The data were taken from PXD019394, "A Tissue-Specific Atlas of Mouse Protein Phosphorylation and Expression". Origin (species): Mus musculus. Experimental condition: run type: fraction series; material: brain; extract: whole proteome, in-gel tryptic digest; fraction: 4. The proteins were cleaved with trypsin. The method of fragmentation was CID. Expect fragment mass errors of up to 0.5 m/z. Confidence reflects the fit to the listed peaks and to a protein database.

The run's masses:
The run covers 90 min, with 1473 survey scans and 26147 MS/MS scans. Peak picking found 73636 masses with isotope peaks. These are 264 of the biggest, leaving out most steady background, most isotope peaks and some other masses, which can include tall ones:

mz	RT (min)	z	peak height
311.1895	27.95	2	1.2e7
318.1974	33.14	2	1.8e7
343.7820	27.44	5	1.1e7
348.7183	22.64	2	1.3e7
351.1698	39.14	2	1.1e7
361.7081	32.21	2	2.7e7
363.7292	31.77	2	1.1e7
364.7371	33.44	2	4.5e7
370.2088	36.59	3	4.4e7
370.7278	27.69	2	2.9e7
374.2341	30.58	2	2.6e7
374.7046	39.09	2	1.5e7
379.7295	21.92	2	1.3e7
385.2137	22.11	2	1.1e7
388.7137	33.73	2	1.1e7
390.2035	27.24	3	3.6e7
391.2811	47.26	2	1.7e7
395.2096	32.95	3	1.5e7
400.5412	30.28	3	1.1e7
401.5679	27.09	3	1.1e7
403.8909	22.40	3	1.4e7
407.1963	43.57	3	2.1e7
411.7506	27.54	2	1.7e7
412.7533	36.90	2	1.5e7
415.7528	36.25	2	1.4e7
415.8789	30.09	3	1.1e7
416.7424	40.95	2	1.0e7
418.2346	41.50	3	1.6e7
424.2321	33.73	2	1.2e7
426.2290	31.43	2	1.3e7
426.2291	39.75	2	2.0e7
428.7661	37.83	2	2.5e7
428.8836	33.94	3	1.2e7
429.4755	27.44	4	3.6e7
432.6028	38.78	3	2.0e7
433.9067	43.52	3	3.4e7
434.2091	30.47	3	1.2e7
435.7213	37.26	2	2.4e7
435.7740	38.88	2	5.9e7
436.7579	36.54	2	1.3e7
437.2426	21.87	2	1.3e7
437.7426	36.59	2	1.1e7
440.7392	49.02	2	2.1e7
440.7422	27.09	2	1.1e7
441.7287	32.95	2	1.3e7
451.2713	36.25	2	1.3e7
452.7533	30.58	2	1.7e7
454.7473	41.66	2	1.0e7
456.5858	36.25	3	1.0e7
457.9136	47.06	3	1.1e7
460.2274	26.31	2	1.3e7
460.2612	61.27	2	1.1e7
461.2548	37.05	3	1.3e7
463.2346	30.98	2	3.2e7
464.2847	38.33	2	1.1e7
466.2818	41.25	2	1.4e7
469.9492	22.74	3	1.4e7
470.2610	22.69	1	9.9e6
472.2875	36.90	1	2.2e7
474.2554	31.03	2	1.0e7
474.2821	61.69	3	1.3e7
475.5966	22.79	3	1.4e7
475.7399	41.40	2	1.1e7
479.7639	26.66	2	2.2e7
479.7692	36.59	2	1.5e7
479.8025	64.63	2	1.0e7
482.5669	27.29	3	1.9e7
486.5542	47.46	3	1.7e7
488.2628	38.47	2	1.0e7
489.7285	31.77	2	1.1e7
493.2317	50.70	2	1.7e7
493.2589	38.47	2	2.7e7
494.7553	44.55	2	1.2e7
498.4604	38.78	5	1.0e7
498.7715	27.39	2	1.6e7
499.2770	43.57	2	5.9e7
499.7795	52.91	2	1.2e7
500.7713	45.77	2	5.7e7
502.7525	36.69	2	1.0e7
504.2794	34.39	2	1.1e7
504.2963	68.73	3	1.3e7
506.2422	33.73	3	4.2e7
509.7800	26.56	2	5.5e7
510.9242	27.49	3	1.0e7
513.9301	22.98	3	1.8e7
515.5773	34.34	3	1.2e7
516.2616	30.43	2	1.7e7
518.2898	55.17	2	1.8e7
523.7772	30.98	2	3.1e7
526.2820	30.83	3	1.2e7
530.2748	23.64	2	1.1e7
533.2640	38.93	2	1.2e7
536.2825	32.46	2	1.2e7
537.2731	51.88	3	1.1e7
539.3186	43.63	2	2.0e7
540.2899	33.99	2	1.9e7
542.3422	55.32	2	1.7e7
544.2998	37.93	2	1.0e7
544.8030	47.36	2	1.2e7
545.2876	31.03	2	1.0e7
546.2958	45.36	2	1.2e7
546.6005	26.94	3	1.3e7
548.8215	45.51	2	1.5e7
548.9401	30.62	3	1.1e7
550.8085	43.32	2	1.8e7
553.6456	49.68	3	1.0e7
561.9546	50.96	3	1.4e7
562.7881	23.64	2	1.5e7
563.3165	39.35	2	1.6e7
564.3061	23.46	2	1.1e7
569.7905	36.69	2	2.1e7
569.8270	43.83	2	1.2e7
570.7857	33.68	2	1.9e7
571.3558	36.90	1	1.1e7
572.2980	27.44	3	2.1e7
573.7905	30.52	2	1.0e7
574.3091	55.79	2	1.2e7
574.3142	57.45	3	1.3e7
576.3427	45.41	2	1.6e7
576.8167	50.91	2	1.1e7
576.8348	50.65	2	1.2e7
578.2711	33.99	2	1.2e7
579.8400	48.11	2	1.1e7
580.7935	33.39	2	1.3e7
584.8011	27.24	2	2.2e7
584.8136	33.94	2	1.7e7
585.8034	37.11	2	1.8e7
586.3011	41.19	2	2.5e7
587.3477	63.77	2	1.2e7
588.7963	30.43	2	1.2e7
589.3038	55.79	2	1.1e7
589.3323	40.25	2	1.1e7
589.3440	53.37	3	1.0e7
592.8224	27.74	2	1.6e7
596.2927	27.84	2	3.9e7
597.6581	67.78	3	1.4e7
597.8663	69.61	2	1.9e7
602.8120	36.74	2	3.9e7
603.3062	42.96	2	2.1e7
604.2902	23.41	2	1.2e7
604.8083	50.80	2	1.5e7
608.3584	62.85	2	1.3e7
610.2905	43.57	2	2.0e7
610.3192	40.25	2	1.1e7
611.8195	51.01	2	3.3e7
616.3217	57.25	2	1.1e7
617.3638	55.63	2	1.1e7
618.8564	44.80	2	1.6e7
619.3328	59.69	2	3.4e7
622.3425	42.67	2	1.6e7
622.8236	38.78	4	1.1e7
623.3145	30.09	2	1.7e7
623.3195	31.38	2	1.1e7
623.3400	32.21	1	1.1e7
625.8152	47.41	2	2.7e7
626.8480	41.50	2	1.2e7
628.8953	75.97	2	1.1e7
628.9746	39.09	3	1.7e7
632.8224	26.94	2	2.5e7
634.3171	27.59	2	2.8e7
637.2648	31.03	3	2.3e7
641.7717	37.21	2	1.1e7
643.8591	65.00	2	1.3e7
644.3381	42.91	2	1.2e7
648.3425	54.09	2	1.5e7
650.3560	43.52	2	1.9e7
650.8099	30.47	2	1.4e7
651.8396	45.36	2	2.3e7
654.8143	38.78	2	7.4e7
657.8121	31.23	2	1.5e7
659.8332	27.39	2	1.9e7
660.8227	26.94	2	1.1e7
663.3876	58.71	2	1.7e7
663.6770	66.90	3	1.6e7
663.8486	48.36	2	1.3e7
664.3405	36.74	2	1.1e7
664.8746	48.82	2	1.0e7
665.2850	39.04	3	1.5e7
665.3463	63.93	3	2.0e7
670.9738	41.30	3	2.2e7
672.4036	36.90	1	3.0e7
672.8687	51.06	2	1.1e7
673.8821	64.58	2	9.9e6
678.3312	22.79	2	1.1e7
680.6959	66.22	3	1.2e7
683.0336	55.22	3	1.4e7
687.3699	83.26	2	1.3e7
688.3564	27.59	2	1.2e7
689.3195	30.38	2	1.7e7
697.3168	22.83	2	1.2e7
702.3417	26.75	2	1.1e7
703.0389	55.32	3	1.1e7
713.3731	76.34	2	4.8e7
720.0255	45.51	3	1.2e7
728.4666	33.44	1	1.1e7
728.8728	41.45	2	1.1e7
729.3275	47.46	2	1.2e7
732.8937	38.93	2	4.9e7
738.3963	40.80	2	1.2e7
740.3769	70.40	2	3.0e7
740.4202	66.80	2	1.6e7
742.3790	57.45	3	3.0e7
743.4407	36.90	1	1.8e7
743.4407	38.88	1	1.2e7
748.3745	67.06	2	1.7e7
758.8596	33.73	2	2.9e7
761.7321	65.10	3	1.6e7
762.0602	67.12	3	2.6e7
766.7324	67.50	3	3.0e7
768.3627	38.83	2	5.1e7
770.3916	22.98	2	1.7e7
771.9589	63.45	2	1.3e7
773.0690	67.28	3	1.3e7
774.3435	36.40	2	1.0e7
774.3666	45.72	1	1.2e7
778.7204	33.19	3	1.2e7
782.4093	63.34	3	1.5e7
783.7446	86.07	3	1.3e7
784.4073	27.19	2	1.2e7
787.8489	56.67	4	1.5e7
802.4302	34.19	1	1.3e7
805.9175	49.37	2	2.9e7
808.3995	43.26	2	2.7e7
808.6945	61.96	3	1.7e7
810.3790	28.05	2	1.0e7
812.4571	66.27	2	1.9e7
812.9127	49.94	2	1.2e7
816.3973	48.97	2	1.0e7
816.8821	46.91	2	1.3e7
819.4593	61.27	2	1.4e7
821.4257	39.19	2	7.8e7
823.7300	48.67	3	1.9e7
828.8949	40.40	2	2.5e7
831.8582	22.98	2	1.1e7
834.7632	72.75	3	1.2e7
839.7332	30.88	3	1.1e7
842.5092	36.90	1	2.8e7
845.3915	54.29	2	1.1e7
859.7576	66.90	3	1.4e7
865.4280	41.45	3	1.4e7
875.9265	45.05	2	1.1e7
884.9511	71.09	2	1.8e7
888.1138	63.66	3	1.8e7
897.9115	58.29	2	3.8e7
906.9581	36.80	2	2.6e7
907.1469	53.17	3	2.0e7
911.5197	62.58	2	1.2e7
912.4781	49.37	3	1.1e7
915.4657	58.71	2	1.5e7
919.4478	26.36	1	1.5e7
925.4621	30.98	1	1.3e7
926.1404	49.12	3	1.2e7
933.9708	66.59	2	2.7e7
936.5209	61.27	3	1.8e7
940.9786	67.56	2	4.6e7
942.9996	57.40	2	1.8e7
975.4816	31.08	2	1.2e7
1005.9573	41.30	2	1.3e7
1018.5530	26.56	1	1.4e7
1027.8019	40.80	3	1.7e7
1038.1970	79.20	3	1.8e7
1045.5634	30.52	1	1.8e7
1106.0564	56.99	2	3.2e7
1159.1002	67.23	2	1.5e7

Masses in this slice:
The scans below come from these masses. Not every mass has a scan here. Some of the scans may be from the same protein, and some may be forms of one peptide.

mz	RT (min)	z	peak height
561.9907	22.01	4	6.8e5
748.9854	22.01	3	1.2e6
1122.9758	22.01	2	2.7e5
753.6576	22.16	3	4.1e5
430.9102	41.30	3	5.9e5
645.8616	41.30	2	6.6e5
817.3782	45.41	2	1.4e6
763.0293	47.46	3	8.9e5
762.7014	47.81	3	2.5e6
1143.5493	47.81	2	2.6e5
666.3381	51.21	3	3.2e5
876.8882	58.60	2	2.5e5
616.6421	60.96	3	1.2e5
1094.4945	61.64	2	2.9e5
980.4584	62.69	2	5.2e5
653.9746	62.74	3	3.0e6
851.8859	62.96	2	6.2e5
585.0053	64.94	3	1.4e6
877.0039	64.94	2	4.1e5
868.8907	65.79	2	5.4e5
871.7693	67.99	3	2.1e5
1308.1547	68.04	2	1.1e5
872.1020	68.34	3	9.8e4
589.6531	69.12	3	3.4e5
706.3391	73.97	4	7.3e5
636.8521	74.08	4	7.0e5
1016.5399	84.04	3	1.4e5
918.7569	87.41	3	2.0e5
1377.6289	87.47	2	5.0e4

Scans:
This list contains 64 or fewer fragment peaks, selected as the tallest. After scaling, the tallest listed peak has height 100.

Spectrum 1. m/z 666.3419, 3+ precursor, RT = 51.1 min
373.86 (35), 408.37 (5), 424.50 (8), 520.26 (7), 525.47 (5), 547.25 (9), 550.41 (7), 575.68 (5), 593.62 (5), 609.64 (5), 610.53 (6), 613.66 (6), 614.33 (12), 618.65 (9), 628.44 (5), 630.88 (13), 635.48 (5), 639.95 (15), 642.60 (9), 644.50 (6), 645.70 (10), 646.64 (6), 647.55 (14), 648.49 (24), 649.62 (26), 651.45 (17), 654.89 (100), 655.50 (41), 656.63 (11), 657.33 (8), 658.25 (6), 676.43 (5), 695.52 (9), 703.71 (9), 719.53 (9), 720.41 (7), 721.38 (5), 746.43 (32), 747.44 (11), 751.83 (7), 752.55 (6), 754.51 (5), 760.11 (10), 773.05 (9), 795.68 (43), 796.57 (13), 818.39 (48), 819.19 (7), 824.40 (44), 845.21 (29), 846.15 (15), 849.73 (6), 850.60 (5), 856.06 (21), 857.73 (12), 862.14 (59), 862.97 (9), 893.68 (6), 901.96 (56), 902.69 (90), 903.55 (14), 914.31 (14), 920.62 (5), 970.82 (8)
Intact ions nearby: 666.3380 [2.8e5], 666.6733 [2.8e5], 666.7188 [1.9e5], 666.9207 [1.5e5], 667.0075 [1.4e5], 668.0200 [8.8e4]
Ions assigned: 547.25 y4, 719.53 y6, 525.47 y9^2+, 610.53 y11^2+, 703.71 y12^2+, 760.11 y13^2+, 795.68 y14^2+, 845.21 y15^2+, 901.96 y16^2+, 647.55 y17^3+, 408.37 b4, 639.95 b12^2+, 630.88 b12-18^2+
Possible sequences:
  GHNVALWAVSDKGDVLC(cam)R [99%]

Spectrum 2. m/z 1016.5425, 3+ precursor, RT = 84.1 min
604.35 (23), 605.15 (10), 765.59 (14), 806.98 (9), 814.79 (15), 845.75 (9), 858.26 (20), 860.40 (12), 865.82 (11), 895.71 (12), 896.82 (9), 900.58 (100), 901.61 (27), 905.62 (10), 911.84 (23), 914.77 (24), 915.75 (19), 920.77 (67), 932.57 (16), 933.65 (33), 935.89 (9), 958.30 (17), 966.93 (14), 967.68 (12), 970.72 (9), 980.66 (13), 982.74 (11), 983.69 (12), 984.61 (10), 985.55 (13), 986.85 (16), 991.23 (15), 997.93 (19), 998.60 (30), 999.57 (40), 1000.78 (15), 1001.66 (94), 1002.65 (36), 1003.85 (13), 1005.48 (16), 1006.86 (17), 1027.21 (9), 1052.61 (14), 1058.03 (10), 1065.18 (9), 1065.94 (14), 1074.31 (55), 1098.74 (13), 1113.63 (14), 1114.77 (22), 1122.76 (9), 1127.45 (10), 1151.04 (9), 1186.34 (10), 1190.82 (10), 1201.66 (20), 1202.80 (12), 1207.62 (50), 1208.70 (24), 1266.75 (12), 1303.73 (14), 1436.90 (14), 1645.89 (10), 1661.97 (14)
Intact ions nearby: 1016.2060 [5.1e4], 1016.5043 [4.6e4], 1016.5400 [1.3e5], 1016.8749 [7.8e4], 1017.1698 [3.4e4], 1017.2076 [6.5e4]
Ions assigned: 604.35 y5, 900.58 y8, 1001.66 y9, 1114.77 y10, 1201.66 y11, 1058.03 y20^2+, 1186.34 y23^2+, 933.65 b8, 1303.73 b12, 1645.89 b15, 1074.31 b20^2+, 1122.76 b21^2+, 1436.90 b27^2+, 983.69 y9-18, 858.26 b16-18^2+, 914.77 b17-18^2+, 958.30 b18-18^2+, 605.15 y5 M+1, 901.61 y8 M+1, 1002.65 y9 M+1, 1202.80 y11 M+1
Possible sequences:
  WFTIQSGLSPSVQTLSLSITPAQTAAWR via the M+1 peak [90%]

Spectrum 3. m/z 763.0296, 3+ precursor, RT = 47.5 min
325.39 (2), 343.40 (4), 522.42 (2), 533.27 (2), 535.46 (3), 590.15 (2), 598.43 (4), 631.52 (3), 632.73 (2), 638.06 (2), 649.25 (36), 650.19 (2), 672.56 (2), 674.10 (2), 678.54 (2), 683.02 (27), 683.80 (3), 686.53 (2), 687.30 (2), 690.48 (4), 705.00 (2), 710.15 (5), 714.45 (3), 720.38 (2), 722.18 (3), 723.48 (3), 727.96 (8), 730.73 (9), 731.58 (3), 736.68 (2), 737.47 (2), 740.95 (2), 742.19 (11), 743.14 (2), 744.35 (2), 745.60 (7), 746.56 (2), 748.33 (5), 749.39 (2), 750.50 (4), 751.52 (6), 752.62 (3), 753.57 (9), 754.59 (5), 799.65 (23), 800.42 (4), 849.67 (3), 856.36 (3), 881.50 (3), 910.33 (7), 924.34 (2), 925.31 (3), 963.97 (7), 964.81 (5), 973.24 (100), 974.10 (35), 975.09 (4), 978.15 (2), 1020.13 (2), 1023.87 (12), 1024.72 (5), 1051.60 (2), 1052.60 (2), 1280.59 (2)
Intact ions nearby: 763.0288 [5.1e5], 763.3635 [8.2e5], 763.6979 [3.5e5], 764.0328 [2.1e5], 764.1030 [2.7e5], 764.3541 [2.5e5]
Ions assigned: 590.15 y5, 799.65 y14^2+, 924.34 y16^2+, 973.24 y17^2+, 649.25 y17^3+, 1023.87 y18^2+, 683.02 y18^3+, 690.48 b7, 742.19 y13-18^2+ or y13-17^2+
Possible sequences:
  AGITPSYPQGSSWEHVSN(deam)NVR [35%]
  AGITPSYPQGSSWEHVSNN(deam)VR [30%]

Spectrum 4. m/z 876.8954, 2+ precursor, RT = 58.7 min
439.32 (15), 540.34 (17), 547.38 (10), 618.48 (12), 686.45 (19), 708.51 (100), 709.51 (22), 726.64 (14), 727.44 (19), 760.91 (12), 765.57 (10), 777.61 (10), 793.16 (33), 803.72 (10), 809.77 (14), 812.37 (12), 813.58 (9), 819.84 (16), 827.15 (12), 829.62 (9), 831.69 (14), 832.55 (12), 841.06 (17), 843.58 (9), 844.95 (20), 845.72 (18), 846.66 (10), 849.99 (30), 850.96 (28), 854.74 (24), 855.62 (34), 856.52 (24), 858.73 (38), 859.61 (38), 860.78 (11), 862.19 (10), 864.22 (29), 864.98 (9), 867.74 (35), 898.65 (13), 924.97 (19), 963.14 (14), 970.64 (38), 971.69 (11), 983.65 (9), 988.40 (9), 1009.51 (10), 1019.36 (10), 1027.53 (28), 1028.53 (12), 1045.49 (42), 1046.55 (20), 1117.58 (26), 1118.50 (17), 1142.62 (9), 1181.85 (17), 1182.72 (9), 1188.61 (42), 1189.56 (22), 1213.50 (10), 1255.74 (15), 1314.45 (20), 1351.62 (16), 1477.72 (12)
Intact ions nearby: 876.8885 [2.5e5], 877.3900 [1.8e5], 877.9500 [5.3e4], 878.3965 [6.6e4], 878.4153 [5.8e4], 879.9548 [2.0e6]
Ions assigned: 439.32 y3, 540.34 y4, 708.51 y6, 855.62 y7, 970.64 y8, 1117.58 y9, 1188.61 y10, 1351.62 y11, 1045.49 b9, 1142.62 b10, 1213.50 b11, 1314.45 b12, 1477.72 b13, 547.38 b5-18, 618.48 b6-18, 1027.53 b9-18, 867.74 precursor-18^2+, 709.51 y6 M+1, 856.52 y7 M+1, 971.69 y8 M+1, 1028.53 b9-18 M+1, 1046.55 b9 M+1, 1118.50 y9 M+1, 1189.56 y10 M+1
Possible sequences:
  GGWTYAM(ox)DFPATYTR [90%]

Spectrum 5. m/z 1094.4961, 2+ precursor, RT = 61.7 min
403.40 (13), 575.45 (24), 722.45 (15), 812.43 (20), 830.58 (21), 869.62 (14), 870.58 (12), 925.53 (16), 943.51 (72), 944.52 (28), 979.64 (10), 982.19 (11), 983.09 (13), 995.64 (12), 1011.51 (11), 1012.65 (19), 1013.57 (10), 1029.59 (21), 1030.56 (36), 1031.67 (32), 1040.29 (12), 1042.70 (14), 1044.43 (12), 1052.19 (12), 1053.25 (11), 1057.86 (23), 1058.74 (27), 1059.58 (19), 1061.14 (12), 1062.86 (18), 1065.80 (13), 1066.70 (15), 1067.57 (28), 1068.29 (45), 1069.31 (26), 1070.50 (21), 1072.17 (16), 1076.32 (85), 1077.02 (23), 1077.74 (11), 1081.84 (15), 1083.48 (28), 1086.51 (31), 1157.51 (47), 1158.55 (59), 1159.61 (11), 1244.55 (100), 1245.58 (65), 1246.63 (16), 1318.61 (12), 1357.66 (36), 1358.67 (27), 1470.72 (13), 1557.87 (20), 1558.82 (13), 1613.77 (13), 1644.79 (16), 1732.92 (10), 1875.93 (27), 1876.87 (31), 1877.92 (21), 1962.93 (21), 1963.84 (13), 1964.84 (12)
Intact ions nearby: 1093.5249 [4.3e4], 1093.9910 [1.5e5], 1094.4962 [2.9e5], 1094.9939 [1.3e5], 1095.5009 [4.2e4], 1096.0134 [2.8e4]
Ions assigned: 403.40 y3, 575.45 y5, 722.45 y6, 1029.59 y8, 1086.51 y9, 1157.51 y10, 1244.55 y11, 1357.66 y12, 1470.72 y13, 1557.87 y14, 1644.79 y15, 1875.93 y18, 1962.93 y19, 982.19 y19^2+, 943.51 b10, 1030.56 b11, 1158.55 b13, 1318.61 b14, 1011.51 y8-18, 812.43 b9-18, 925.53 b10-18, 1083.48 b12-18, 944.52 b10 M+1, 1159.61 b13 M+1, 1245.58 y11 M+1, 1358.67 y12 M+1, 1558.82 y14 M+1, 1876.87 y18 M+1, 1963.84 y19 M+1
Possible sequences:
  SHSGSSSSLLSAGC(cam)FFGDEVR via the M+1 peak [99%]

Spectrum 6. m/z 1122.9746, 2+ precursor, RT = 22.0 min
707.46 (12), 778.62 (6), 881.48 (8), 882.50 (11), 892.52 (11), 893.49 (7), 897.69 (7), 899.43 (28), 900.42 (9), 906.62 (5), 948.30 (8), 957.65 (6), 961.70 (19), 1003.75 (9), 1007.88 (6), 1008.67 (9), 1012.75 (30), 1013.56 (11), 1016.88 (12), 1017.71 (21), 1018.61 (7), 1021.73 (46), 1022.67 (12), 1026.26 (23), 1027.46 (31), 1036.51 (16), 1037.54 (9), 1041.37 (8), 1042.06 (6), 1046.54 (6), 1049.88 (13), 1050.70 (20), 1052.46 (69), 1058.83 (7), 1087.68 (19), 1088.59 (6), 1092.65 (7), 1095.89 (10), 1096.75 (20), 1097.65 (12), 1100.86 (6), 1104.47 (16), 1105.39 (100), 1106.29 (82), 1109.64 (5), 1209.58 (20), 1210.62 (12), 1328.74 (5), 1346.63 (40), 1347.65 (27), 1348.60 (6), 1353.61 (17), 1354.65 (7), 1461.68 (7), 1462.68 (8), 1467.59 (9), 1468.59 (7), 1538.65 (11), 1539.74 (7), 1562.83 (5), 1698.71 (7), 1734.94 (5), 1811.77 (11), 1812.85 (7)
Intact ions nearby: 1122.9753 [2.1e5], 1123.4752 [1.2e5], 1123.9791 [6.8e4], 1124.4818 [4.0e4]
Ions assigned: 707.46 y6, 778.62 y7, 892.52 y8, 1209.58 y11, 1346.63 y12, 1461.68 y13, 1562.83 y14, 961.70 y18^2+, 1026.26 y19^2+, 899.43 b9, 1036.51 b10, 1353.61 b13, 1467.59 b14, 1538.65 b15, 1698.71 b16, 1811.77 b17, 1328.74 y12-18, 881.48 b9-18, 882.50 b9-17, 1021.73 b19^2+ or y9, 893.49 y8 M+1, 900.42 b9 M+1, 1037.54 b10 M+1, 1210.62 y11 M+1, 1347.65 y12 M+1, 1354.65 b13 M+1, 1462.68 y13 M+1, 1468.59 b14 M+1, 1539.74 b15 M+1, 1812.85 b17 M+1
Possible sequences:
  GHETSGNTDHSTENAC(cam)LTEGK [99%]

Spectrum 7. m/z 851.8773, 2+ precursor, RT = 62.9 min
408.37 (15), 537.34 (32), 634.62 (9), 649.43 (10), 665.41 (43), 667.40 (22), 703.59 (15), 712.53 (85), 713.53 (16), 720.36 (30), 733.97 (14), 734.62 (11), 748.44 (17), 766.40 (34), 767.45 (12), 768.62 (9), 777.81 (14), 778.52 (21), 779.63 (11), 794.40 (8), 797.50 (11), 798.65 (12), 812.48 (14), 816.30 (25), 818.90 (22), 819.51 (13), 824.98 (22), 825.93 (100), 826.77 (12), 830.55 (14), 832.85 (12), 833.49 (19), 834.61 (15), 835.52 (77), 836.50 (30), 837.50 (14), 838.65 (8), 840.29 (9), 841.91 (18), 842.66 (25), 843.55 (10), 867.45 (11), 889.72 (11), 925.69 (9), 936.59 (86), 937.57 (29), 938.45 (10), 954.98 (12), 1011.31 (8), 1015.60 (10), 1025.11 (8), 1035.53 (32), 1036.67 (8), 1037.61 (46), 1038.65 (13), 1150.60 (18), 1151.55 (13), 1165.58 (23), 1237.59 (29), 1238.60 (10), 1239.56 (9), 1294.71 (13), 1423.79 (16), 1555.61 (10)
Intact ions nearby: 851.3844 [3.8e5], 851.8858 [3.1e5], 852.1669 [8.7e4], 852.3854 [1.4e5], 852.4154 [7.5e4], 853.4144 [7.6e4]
Ions assigned: 408.37 y3, 537.34 y4, 665.41 y5, 778.52 y6, 835.52 y7, 936.59 y8, 1035.53 y9, 1150.60 y10, 1237.59 y11, 1423.79 y12, 712.53 y12^2+, 667.40 b5, 766.40 b6, 867.45 b7, 1037.61 b9, 1165.58 b10, 1294.71 b11, 1555.61 b13, 649.43 b5-18, 748.44 b6-18, 842.66 precursor-18^2+, 767.45 b6 M+1, 779.63 y6 M+1, 836.50 y7 M+1, 937.57 y8 M+1, 1036.67 y9 M+1, 1038.65 b9 M+1, 1151.55 y10 M+1, 1238.60 y11 M+1
Possible sequences:
  FMWSDVTGLQEC(cam)TK via the M+1 peak [90%]

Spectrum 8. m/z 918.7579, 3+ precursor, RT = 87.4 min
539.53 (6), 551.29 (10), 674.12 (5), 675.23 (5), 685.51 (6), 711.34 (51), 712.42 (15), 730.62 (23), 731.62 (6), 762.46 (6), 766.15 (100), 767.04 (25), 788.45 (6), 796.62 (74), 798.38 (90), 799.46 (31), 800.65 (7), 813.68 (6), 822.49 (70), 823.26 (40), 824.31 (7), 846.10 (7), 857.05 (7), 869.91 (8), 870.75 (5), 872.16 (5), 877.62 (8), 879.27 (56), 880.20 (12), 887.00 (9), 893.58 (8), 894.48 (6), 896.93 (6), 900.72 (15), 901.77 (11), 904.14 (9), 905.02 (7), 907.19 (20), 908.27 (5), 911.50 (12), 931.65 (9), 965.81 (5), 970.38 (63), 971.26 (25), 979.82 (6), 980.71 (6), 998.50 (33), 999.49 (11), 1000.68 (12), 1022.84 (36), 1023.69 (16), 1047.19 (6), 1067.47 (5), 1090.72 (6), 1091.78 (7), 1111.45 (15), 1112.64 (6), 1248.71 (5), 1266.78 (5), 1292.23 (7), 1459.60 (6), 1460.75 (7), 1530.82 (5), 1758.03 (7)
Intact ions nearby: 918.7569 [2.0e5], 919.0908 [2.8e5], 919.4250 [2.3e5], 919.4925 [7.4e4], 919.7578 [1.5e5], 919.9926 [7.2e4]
Ions assigned: 551.29 y4, 711.34 y5, 798.38 y6, 911.50 y7, 998.50 y8, 1111.45 y9, 685.51 b7, 931.65 b9, 1459.60 b13, 730.62 b13^2+, 1530.82 b14, 766.15 b14^2+, 822.49 b15^2+, 879.27 b16^2+, 1022.84 b19^2+, 1090.72 y18-18^2+, 869.91 b16-18^2+, 970.38 b18-18^2+, 712.42 y5 M+1, 799.46 y6 M+1, 999.49 y8 M+1, 1112.64 y9 M+1
Possible sequences:
  LAAATEQDMNDWLALLSLSC(cam)C(cam)ESR [90%]

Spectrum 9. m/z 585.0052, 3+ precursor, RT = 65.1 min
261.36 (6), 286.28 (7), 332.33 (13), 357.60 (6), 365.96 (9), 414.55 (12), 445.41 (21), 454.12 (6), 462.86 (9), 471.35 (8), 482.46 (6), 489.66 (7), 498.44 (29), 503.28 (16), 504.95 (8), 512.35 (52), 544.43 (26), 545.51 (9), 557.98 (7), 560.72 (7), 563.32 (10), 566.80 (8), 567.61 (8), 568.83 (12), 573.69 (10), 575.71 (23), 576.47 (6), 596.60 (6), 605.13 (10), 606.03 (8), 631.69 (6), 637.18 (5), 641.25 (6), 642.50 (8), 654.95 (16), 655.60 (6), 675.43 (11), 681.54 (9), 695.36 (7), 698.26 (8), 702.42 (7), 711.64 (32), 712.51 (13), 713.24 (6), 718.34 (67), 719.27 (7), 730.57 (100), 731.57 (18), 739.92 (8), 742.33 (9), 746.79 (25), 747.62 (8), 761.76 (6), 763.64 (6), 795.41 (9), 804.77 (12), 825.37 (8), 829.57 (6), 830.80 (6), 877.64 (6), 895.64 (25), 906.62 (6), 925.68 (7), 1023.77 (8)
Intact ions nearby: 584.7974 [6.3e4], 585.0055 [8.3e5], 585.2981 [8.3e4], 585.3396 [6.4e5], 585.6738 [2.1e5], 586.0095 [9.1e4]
Ions assigned: 261.36 y2, 332.33 y3, 445.41 y4, 544.43 y5, 730.57 y6, 365.96 y6^2+, 829.57 y7, 763.64 y14^2+, 471.35 b5, 681.54 b7, 462.86 b9^2+, 1023.77 b10, 512.35 b10^2+, 654.95 b12^2+, 711.64 b13^2+, 906.62 b9-18, 545.51 y5 M+1, 731.57 y6 M+1
Possible sequences:
  KVSVGPLDQVWVIANK [99%]

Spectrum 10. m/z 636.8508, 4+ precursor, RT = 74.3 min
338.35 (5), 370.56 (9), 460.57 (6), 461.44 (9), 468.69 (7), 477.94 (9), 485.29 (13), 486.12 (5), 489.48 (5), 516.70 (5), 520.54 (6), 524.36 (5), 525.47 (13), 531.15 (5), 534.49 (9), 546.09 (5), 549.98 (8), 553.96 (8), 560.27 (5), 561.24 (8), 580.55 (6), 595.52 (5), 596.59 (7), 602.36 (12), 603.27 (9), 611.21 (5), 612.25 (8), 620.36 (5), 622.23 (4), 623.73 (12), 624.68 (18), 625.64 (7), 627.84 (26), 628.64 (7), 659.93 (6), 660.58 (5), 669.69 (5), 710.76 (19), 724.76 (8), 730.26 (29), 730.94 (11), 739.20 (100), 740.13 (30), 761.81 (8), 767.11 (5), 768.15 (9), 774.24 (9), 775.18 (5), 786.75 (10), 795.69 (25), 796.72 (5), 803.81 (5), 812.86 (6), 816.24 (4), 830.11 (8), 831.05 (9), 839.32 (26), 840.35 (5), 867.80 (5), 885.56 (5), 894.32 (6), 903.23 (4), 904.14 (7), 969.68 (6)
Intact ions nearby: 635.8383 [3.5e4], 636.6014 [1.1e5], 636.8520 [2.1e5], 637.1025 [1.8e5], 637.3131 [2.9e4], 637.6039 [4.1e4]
Ions assigned: 710.76 y12^2+, 739.20 y13^2+, 795.69 y14^2+, 839.32 y15^2+, 370.56 b7^2+, 477.94 b9^2+, 534.49 b10^2+, 830.11 y15-18^2+
Possible sequences:
  DKPVTVVQSIGTEVIGTLRPDYR via the M+1 peak [70%]

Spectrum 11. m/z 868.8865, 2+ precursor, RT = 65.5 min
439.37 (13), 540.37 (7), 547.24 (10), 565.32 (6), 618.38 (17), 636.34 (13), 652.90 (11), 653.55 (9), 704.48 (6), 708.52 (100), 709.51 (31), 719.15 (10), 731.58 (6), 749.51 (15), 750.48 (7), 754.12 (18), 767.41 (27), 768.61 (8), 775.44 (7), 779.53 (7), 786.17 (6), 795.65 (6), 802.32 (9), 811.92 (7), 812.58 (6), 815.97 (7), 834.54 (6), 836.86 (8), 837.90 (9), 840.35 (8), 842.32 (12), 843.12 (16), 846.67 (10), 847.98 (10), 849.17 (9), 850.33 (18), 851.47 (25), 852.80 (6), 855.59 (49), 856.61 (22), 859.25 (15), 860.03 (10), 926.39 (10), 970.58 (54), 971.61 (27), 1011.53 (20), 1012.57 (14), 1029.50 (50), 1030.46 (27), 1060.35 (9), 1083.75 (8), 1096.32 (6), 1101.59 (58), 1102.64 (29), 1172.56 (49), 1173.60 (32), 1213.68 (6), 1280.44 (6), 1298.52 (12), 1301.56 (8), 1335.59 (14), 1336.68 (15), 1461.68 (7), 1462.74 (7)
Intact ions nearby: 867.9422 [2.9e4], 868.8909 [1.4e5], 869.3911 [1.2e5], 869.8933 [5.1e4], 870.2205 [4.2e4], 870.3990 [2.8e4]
Compared with scan 4, the neutral mass is about 16.02 Da lighter. The peaks in common include scan 4's y3, y4, y6, y7 and y8. Shifted by that mass: scan 4's b9 to 1029.50, b12 to 1298.52, b13 to 1461.68, y9 to 1101.59, y10 to 1172.56.
Ions assigned: 439.37 y3, 540.37 y4, 708.52 y6, 855.59 y7, 970.58 y8, 1101.59 y9, 1172.56 y10, 1335.59 y11, 719.15 y12^2+, 811.92 y13^2+, 565.32 b5, 636.34 b6, 767.41 b7, 1029.50 b9, 1298.52 b12, 1461.68 b13, 547.24 b5-18, 618.38 b6-18, 1011.53 b9-18, 709.51 y6 M+1, 856.61 y7 M+1, 971.61 y8 M+1, 1012.57 b9-18 M+1, 1030.46 b9 M+1, 1102.64 y9 M+1, 1173.60 y10 M+1, 1336.68 y11 M+1, 1462.74 b13 M+1
Possible sequences:
  GGWTYAMDFPATYTR [99%]

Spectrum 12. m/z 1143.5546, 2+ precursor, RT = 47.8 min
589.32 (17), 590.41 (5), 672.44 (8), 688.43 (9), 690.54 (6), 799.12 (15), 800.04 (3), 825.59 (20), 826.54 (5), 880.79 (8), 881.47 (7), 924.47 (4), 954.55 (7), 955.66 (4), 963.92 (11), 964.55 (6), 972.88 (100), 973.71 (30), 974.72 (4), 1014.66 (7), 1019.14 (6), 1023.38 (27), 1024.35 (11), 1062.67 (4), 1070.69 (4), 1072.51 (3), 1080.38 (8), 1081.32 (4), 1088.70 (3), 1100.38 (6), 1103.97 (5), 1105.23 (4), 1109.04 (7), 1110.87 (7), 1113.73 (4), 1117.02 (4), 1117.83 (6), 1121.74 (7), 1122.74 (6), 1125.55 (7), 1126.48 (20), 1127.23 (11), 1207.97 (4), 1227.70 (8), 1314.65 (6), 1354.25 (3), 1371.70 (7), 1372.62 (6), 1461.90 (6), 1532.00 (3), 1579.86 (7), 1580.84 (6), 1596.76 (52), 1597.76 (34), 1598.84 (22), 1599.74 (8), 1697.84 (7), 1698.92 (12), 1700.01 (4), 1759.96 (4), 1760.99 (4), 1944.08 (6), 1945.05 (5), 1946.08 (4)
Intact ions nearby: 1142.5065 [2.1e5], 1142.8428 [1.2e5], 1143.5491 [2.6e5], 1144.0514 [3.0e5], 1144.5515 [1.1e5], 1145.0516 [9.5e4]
Ions assigned: 589.32 y5, 688.43 y6, 825.59 y7, 1227.70 y10, 1371.70 y12, 1596.76 y14, 799.12 y14^2+, 1759.96 y15, 1944.08 y17, 972.88 y17^2+, 1023.38 y18^2+, 690.54 b7, 1697.84 b16, 1579.86 y14-17, 672.44 b7-18, 590.41 y5 M+1, 826.54 y7 M+1, 1372.62 y12 M+1, 1597.76 y14 M+1, 1760.99 y15 M+1, 1945.05 y17 M+1
Possible sequences:
  AGITPSYPQGSSWEHVSNNVR [99%]

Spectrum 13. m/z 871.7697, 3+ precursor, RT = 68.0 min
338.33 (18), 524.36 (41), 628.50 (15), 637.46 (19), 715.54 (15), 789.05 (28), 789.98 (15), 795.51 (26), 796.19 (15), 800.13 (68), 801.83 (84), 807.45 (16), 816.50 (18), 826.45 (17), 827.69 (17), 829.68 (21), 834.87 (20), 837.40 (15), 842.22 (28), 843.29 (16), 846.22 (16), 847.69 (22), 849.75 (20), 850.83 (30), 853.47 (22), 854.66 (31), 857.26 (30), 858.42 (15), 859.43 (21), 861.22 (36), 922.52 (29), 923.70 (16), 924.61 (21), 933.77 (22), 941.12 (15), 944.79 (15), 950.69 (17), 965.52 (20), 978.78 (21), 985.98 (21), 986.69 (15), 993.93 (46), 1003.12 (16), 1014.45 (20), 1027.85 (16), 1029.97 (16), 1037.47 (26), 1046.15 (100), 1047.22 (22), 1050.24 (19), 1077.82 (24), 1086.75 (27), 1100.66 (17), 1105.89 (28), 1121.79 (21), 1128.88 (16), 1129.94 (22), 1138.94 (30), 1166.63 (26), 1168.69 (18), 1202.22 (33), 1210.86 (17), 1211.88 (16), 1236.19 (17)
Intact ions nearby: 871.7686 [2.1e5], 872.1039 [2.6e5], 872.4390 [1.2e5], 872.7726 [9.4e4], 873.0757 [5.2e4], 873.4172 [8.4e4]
Ions assigned: 338.33 y2, 524.36 y3, 637.46 y4, 922.52 y7, 1166.63 y9, 850.83 y14^2+, 993.93 y17^2+, 1086.75 y19^2+, 628.50 b6, 1100.66 b11, 1138.94 b21^2+, 795.51 b8-18, 923.70 y7 M+1
Possible sequences:
  LTQVSVGQTSVYALDENGNLWYR [90%]

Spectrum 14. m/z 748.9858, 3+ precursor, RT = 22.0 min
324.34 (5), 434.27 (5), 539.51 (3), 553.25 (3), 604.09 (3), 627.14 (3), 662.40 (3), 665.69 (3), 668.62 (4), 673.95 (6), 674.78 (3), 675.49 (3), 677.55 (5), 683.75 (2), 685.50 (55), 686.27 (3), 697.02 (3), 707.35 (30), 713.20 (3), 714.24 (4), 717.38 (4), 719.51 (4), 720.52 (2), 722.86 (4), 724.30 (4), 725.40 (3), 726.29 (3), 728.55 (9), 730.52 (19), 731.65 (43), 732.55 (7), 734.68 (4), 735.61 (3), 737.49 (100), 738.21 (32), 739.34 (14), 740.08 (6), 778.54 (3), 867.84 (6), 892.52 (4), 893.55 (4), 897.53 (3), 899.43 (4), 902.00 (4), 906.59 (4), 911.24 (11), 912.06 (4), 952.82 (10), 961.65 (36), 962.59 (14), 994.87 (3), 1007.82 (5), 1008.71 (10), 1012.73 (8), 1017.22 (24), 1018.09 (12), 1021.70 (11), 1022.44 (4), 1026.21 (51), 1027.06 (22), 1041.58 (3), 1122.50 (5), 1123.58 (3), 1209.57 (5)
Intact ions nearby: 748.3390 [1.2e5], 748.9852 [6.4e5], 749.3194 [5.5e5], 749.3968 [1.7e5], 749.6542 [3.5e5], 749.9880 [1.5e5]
The same neutral mass as scan 6, in a different charge state and at about the same time. Recurring here: that scan's b9, y6, y7, y8, y11, y18^2+ and y19^2+.
Ions assigned: 434.27 y4, 707.35 y6, 778.54 y7, 892.52 y8, 1122.50 y10, 1209.57 y11, 673.95 y12^2+, 731.65 y13^2+, 911.24 y17^2+, 961.65 y18^2+, 1026.21 y19^2+, 324.34 b3, 899.43 b9, 906.59 b17^2+, 1017.22 y19-18^2+, 952.82 y18-18^2+ or y18-17^2+, 1021.70 b19^2+ or y9
Possible sequences:
  GHETSGNTDHSTENAC(cam)LTEGK [99%]

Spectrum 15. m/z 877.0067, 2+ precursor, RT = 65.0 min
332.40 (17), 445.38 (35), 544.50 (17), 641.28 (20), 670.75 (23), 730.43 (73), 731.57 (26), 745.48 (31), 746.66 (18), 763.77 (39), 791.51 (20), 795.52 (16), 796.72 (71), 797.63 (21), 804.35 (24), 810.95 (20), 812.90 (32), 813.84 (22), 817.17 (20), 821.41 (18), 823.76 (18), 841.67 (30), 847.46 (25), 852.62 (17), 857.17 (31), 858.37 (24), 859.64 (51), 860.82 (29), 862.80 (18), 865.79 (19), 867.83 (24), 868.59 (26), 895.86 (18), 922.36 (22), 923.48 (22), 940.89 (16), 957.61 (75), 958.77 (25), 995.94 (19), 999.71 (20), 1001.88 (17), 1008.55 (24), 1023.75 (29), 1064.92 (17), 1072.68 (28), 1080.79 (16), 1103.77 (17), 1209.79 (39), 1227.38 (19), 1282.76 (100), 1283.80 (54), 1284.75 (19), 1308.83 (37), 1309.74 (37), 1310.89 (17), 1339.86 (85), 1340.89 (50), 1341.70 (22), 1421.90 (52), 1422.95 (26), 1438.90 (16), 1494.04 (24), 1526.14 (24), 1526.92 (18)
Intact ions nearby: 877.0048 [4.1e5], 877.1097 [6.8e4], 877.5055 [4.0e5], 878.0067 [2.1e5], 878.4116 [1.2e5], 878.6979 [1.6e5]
Same neutral mass as scan 9, at another charge and at about the same time. Shared peaks include that scan's b10, y3, y4, y5, y6 and y14^2+.
Ions assigned: 332.40 y3, 445.38 y4, 544.50 y5, 730.43 y6, 957.61 y8, 1072.68 y9, 1282.76 y11, 1339.86 y12, 670.75 y12^2+, 1438.90 y13, 763.77 y14^2+, 812.90 y15^2+, 1023.75 b10, 1209.79 b11, 1308.83 b12, 1421.90 b13, 731.57 y6 M+1, 958.77 y8 M+1, 1283.80 y11 M+1, 1309.74 b12 M+1, 1340.89 y12 M+1, 1422.95 b13 M+1
Possible sequences:
  KVSVGPLDQVWVIANK [98%]

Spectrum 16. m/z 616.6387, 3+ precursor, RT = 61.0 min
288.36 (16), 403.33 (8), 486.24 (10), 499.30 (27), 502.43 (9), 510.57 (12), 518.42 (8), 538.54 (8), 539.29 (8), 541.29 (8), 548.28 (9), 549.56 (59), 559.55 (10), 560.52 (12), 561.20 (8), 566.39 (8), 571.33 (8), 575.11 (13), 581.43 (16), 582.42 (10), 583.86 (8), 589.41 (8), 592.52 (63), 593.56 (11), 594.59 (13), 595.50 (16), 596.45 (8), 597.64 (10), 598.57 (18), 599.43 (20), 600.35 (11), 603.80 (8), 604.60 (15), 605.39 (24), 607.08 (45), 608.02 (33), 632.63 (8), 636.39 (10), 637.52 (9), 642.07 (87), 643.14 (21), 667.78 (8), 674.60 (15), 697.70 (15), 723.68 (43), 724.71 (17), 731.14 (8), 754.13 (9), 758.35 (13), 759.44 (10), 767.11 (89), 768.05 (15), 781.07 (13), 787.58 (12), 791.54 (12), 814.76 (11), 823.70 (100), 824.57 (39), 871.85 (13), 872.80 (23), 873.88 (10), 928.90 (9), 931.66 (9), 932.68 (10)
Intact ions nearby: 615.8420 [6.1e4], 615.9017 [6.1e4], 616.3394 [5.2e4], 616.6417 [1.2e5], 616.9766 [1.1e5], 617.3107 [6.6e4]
Ions assigned: 499.30 y8^2+, 592.52 y9^2+, 642.07 y10^2+, 767.11 y12^2+, 823.70 y13^2+, 549.56 y13^3+, 566.39 b5, 539.29 b9^2+, 781.07 b13^2+, 548.28 b5-18, 403.33 y3 or b4, 723.68 y11^2+ or b12^2+
Possible sequences:
  AMLSYVWPEDRPDLR [90%]

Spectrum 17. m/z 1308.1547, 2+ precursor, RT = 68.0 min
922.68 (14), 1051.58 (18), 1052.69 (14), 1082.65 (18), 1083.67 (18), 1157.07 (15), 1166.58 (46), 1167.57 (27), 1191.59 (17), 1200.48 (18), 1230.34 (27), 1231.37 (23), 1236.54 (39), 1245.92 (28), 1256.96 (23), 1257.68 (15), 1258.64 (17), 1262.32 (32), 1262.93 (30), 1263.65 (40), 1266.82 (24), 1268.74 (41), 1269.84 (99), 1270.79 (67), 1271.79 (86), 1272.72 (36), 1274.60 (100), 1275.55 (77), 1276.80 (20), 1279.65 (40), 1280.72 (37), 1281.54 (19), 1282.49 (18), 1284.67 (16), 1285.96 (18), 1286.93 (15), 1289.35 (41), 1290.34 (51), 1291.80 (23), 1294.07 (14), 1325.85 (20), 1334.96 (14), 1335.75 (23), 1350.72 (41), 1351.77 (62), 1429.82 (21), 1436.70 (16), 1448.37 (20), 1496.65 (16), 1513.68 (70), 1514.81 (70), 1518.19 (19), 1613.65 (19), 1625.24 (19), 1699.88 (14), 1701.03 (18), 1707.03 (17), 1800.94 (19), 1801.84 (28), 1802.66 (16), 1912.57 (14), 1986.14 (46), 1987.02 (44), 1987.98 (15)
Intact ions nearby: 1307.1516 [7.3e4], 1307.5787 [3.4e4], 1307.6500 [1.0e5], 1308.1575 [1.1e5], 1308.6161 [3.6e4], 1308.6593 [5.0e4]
Ions assigned: 1051.58 y8, 1166.58 y9, 1279.65 y10, 1350.72 y11, 1513.68 y12, 1699.88 y14, 1800.94 y15, 1986.14 y17, 1263.65 b12, 1082.65 b11-18, 1083.67 b11-17, 1429.82 b14-18, 1052.69 y8 M+1, 1167.57 y9 M+1, 1280.72 y10 M+1, 1514.81 y12 M+1, 1701.03 y14 M+1, 1987.02 y17 M+1
Possible sequences:
  LTQVSVGQTSVYALDENGNLWYR via the M+2 peak [85%]

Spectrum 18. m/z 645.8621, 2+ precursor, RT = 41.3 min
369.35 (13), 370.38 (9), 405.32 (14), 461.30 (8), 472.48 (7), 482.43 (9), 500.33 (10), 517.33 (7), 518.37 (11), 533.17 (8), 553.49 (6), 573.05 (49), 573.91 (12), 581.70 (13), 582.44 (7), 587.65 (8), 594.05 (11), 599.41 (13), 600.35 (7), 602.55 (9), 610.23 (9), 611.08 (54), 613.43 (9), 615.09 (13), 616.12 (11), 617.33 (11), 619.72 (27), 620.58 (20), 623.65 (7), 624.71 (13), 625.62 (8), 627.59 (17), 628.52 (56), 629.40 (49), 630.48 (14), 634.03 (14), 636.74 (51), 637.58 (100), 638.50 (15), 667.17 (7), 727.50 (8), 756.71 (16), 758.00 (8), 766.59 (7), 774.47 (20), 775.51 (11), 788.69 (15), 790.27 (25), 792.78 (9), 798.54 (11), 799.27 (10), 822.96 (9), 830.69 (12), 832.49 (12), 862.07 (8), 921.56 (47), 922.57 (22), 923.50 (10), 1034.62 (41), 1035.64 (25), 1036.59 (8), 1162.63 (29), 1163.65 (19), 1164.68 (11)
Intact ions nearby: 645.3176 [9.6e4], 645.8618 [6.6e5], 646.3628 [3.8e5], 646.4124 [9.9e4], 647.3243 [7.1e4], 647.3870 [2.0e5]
Ions assigned: 405.32 y3, 518.37 y4, 774.47 y6, 921.56 y7, 461.30 y7^2+, 1034.62 y8, 1162.63 y9, 517.33 b4, 573.05 y9-18^2+, 500.33 b4-17 or y4-18, 636.74 precursor-18^2+, 775.51 y6 M+1, 922.57 y7 M+1, 1035.64 y8 M+1, 1163.65 y9 M+1
Possible sequences:
  KQIFQQLTER [98%]

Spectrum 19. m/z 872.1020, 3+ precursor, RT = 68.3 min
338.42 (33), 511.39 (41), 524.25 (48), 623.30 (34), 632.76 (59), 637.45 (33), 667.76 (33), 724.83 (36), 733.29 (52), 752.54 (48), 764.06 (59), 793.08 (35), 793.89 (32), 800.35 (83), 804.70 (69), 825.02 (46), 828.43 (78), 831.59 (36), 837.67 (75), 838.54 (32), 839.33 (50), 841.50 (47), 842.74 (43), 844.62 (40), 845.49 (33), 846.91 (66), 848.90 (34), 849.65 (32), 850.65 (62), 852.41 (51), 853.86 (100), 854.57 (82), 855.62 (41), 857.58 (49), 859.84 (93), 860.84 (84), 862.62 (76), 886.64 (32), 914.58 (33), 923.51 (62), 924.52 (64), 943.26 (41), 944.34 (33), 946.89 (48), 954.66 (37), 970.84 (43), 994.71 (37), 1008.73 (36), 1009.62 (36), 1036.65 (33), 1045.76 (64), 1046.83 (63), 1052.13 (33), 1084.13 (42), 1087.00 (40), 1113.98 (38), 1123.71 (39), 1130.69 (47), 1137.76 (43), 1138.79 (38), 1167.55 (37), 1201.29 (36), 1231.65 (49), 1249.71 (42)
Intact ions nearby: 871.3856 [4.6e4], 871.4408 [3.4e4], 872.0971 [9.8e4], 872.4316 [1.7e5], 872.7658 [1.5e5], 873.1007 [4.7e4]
Relative to scan 13, the neutral mass is about 1.00 Da heavier. Shared peaks include scan 13's y3, y4 and y19^2+.
Ions assigned: 524.25 y3, 637.45 y4, 923.51 y7, 1167.55 y9, 1087.00 y19^2+, 914.58 b9, 667.76 b13^2+
Possible sequences:
  LTQVSVGQTSVYALDEN(deam)GNLWYR [80%]
  LTQVSVGQTSVYALDENGN(deam)LWYR [10%]

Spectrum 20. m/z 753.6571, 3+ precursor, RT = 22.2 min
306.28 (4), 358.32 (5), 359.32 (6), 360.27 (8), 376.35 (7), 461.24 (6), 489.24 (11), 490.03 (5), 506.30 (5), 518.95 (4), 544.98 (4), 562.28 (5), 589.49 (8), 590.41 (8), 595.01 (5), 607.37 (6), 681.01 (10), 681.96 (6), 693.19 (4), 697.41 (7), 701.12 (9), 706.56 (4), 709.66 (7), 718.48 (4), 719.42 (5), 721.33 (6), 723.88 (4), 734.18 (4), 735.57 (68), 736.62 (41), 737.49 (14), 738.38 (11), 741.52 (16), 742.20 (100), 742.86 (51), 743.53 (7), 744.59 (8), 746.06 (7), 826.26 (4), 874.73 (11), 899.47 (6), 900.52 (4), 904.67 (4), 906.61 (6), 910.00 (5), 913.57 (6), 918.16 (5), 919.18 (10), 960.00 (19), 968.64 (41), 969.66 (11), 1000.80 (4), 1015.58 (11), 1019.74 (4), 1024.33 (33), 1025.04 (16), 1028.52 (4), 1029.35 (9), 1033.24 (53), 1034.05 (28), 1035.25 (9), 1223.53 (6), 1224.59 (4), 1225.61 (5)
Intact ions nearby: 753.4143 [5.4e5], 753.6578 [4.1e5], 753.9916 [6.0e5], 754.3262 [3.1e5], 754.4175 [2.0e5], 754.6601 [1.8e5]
Compared with scan 14, the neutral mass is about 14.01 Da heavier. Recurring here: scan 14's b9. Moved by the same mass, divided by the ion's charge: scan 14's b17^2+ to 913.57, y6 to 721.33, y8 to 906.61, y11 to 1223.53, y12^2+ to 681.01.
Ions assigned: 721.33 y6, 906.61 y8, 1223.53 y11, 681.01 y12^2+, 874.73 y16^2+, 918.16 y17^2+, 968.64 y18^2+, 1033.24 y19^2+, 899.47 b9, 562.28 b11^2+, 913.57 b17^2+, 1028.52 b19^2+, 900.52 b9 M+1
Possible sequences:
  GHETSGNTDHSTENAC(pam)LTEGK [70%]

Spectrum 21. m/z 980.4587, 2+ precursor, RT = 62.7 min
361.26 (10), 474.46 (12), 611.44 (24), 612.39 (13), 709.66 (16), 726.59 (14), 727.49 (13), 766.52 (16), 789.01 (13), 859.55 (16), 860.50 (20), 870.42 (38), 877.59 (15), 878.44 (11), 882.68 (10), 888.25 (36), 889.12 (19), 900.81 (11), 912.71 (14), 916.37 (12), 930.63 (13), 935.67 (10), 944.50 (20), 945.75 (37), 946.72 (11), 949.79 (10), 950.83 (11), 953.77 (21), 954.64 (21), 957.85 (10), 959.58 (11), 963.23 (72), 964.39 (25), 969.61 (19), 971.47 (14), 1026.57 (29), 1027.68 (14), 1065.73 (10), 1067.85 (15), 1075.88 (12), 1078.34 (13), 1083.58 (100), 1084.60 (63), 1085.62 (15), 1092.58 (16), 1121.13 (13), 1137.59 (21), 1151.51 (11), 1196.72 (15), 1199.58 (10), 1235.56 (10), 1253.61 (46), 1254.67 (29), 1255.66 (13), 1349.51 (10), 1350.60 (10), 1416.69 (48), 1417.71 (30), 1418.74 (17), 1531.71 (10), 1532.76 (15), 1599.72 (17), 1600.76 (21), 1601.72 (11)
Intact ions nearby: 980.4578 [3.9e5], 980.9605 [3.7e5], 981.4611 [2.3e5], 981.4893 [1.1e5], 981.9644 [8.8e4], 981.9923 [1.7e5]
Ions assigned: 361.26 y3, 474.46 y4, 611.44 y5, 969.61 y8, 1026.57 y9, 1083.58 y10, 1196.72 y11, 1253.61 y12, 1416.69 y13, 1531.71 y14, 766.52 y14^2+, 888.25 y16^2+, 1349.51 b13, 1599.72 b15, 916.37 b9-18, 859.55 y15^2+ or b8-18, 971.47 precursor-18^2+, 1027.68 y9 M+1, 1084.60 y10 M+1, 1254.67 y12 M+1, 1350.60 b13 M+1, 1417.71 y13 M+1, 1600.76 b15 M+1
Possible sequences:
  GQGWDYGIGGGWDHISVR [99%]

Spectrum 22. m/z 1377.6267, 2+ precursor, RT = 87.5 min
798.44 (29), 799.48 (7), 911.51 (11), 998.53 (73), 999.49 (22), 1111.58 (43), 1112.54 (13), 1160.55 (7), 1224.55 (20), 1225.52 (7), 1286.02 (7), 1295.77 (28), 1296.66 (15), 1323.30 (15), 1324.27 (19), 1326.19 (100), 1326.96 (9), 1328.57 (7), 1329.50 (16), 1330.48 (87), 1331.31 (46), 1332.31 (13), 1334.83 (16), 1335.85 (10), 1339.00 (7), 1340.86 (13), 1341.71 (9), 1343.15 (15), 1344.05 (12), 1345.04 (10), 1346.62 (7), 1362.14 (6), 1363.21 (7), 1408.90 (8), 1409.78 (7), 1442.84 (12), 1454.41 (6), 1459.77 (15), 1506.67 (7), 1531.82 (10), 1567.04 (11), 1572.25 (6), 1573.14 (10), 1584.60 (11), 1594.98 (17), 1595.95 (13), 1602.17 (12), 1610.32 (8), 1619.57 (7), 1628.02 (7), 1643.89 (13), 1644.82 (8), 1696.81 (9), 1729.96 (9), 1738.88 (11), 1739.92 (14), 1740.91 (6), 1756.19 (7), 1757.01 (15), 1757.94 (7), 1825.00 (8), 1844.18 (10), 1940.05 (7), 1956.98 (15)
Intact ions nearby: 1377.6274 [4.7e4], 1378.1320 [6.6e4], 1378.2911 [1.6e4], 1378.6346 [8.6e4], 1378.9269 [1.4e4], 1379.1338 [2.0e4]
Same neutral mass as scan 8, at another charge and at about the same time. The peaks in common include that scan's b13, y6, y7, y8 and y9.
Ions assigned: 798.44 y6, 911.51 y7, 998.53 y8, 1111.58 y9, 1224.55 y10, 1295.77 y11, 1408.90 y12, 1594.98 y13, 1160.55 b11, 1346.62 b12, 1459.77 b13, 1643.89 b15, 1757.01 b16, 1956.98 b18, 1328.57 b12-18, 1738.88 b16-18, 1739.92 b16-17, 1940.05 b18-17, 799.48 y6 M+1, 999.49 y8 M+1, 1112.54 y9 M+1, 1225.52 y10 M+1, 1296.66 y11 M+1, 1409.78 y12 M+1, 1595.95 y13 M+1, 1644.82 b15 M+1, 1740.91 b16-17 M+1, 1757.94 b16 M+1
Possible sequences:
  LAAATEQDMNDWLALLSLSC(cam)C(cam)ESR [90%]

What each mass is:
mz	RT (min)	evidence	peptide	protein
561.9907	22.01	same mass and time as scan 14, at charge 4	GHETSGNTDHSTENAC(cam)LTEGK	Tecpr1
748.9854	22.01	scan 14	GHETSGNTDHSTENAC(cam)LTEGK	Tecpr1
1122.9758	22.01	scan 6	GHETSGNTDHSTENAC(cam)LTEGK	Tecpr1
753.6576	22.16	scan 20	GHETSGNTDHSTENAC(pam)LTEGK (uncertain)	Tecpr1, if the peptide is right
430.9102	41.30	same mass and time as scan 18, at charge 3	KQIFQQLTER	Tecpr1
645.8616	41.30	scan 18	KQIFQQLTER	Tecpr1
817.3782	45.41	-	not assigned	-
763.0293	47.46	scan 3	AGITPSYPQGSSWEHVSN(deam)NVR (only a guess)	Tecpr1, if the peptide is right
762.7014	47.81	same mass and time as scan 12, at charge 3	AGITPSYPQGSSWEHVSNNVR	Tecpr1
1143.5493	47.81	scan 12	AGITPSYPQGSSWEHVSNNVR	Tecpr1
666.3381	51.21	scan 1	GHNVALWAVSDKGDVLC(cam)R	Tecpr1
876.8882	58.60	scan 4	GGWTYAM(ox)DFPATYTR	Tecpr1
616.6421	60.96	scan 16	AMLSYVWPEDRPDLR	Abcb7
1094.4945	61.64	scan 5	SHSGSSSSLLSAGC(cam)FFGDEVR via the M+1 peak	Tecpr1
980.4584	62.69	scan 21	GQGWDYGIGGGWDHISVR	Tecpr1
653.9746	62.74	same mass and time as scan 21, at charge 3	GQGWDYGIGGGWDHISVR	Tecpr1
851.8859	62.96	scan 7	FMWSDVTGLQEC(cam)TK via the M+1 peak	Tecpr1
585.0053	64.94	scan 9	KVSVGPLDQVWVIANK	Tecpr1
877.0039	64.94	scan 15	KVSVGPLDQVWVIANK	Tecpr1
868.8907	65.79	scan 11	GGWTYAMDFPATYTR	Tecpr1
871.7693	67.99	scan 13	LTQVSVGQTSVYALDENGNLWYR	Tecpr1
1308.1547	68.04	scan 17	LTQVSVGQTSVYALDENGNLWYR via the M+2 peak	Tecpr1
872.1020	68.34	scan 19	LTQVSVGQTSVYALDEN(deam)GNLWYR (site uncertain)	Tecpr1
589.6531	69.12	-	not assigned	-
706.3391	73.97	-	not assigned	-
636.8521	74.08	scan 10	DKPVTVVQSIGTEVIGTLRPDYR via the M+1 peak (uncertain)	Hepacam, if the peptide is right
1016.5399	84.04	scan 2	WFTIQSGLSPSVQTLSLSITPAQTAAWR via the M+1 peak	Tecpr1
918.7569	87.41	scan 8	LAAATEQDMNDWLALLSLSC(cam)C(cam)ESR	Tecpr1
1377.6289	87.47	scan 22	LAAATEQDMNDWLALLSLSC(cam)C(cam)ESR	Tecpr1

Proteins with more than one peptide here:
- Scans 1, 2, 4, 5, 6, 7, 8, 9, 11, 12, 13, 14, 15, 17, 18, 19, 21 and 22: 12 peptides of Tectonin beta-propeller repeat-containing protein 1 (Tecpr1, Q80VP0). These scans cover residues 136-150, 384-404, 448-468, 557-594, 702-725, 850-863, 955-972, 1041-1100 and 1125-1142 of its 1166 residues. Scans 3 and 20 may belong here too.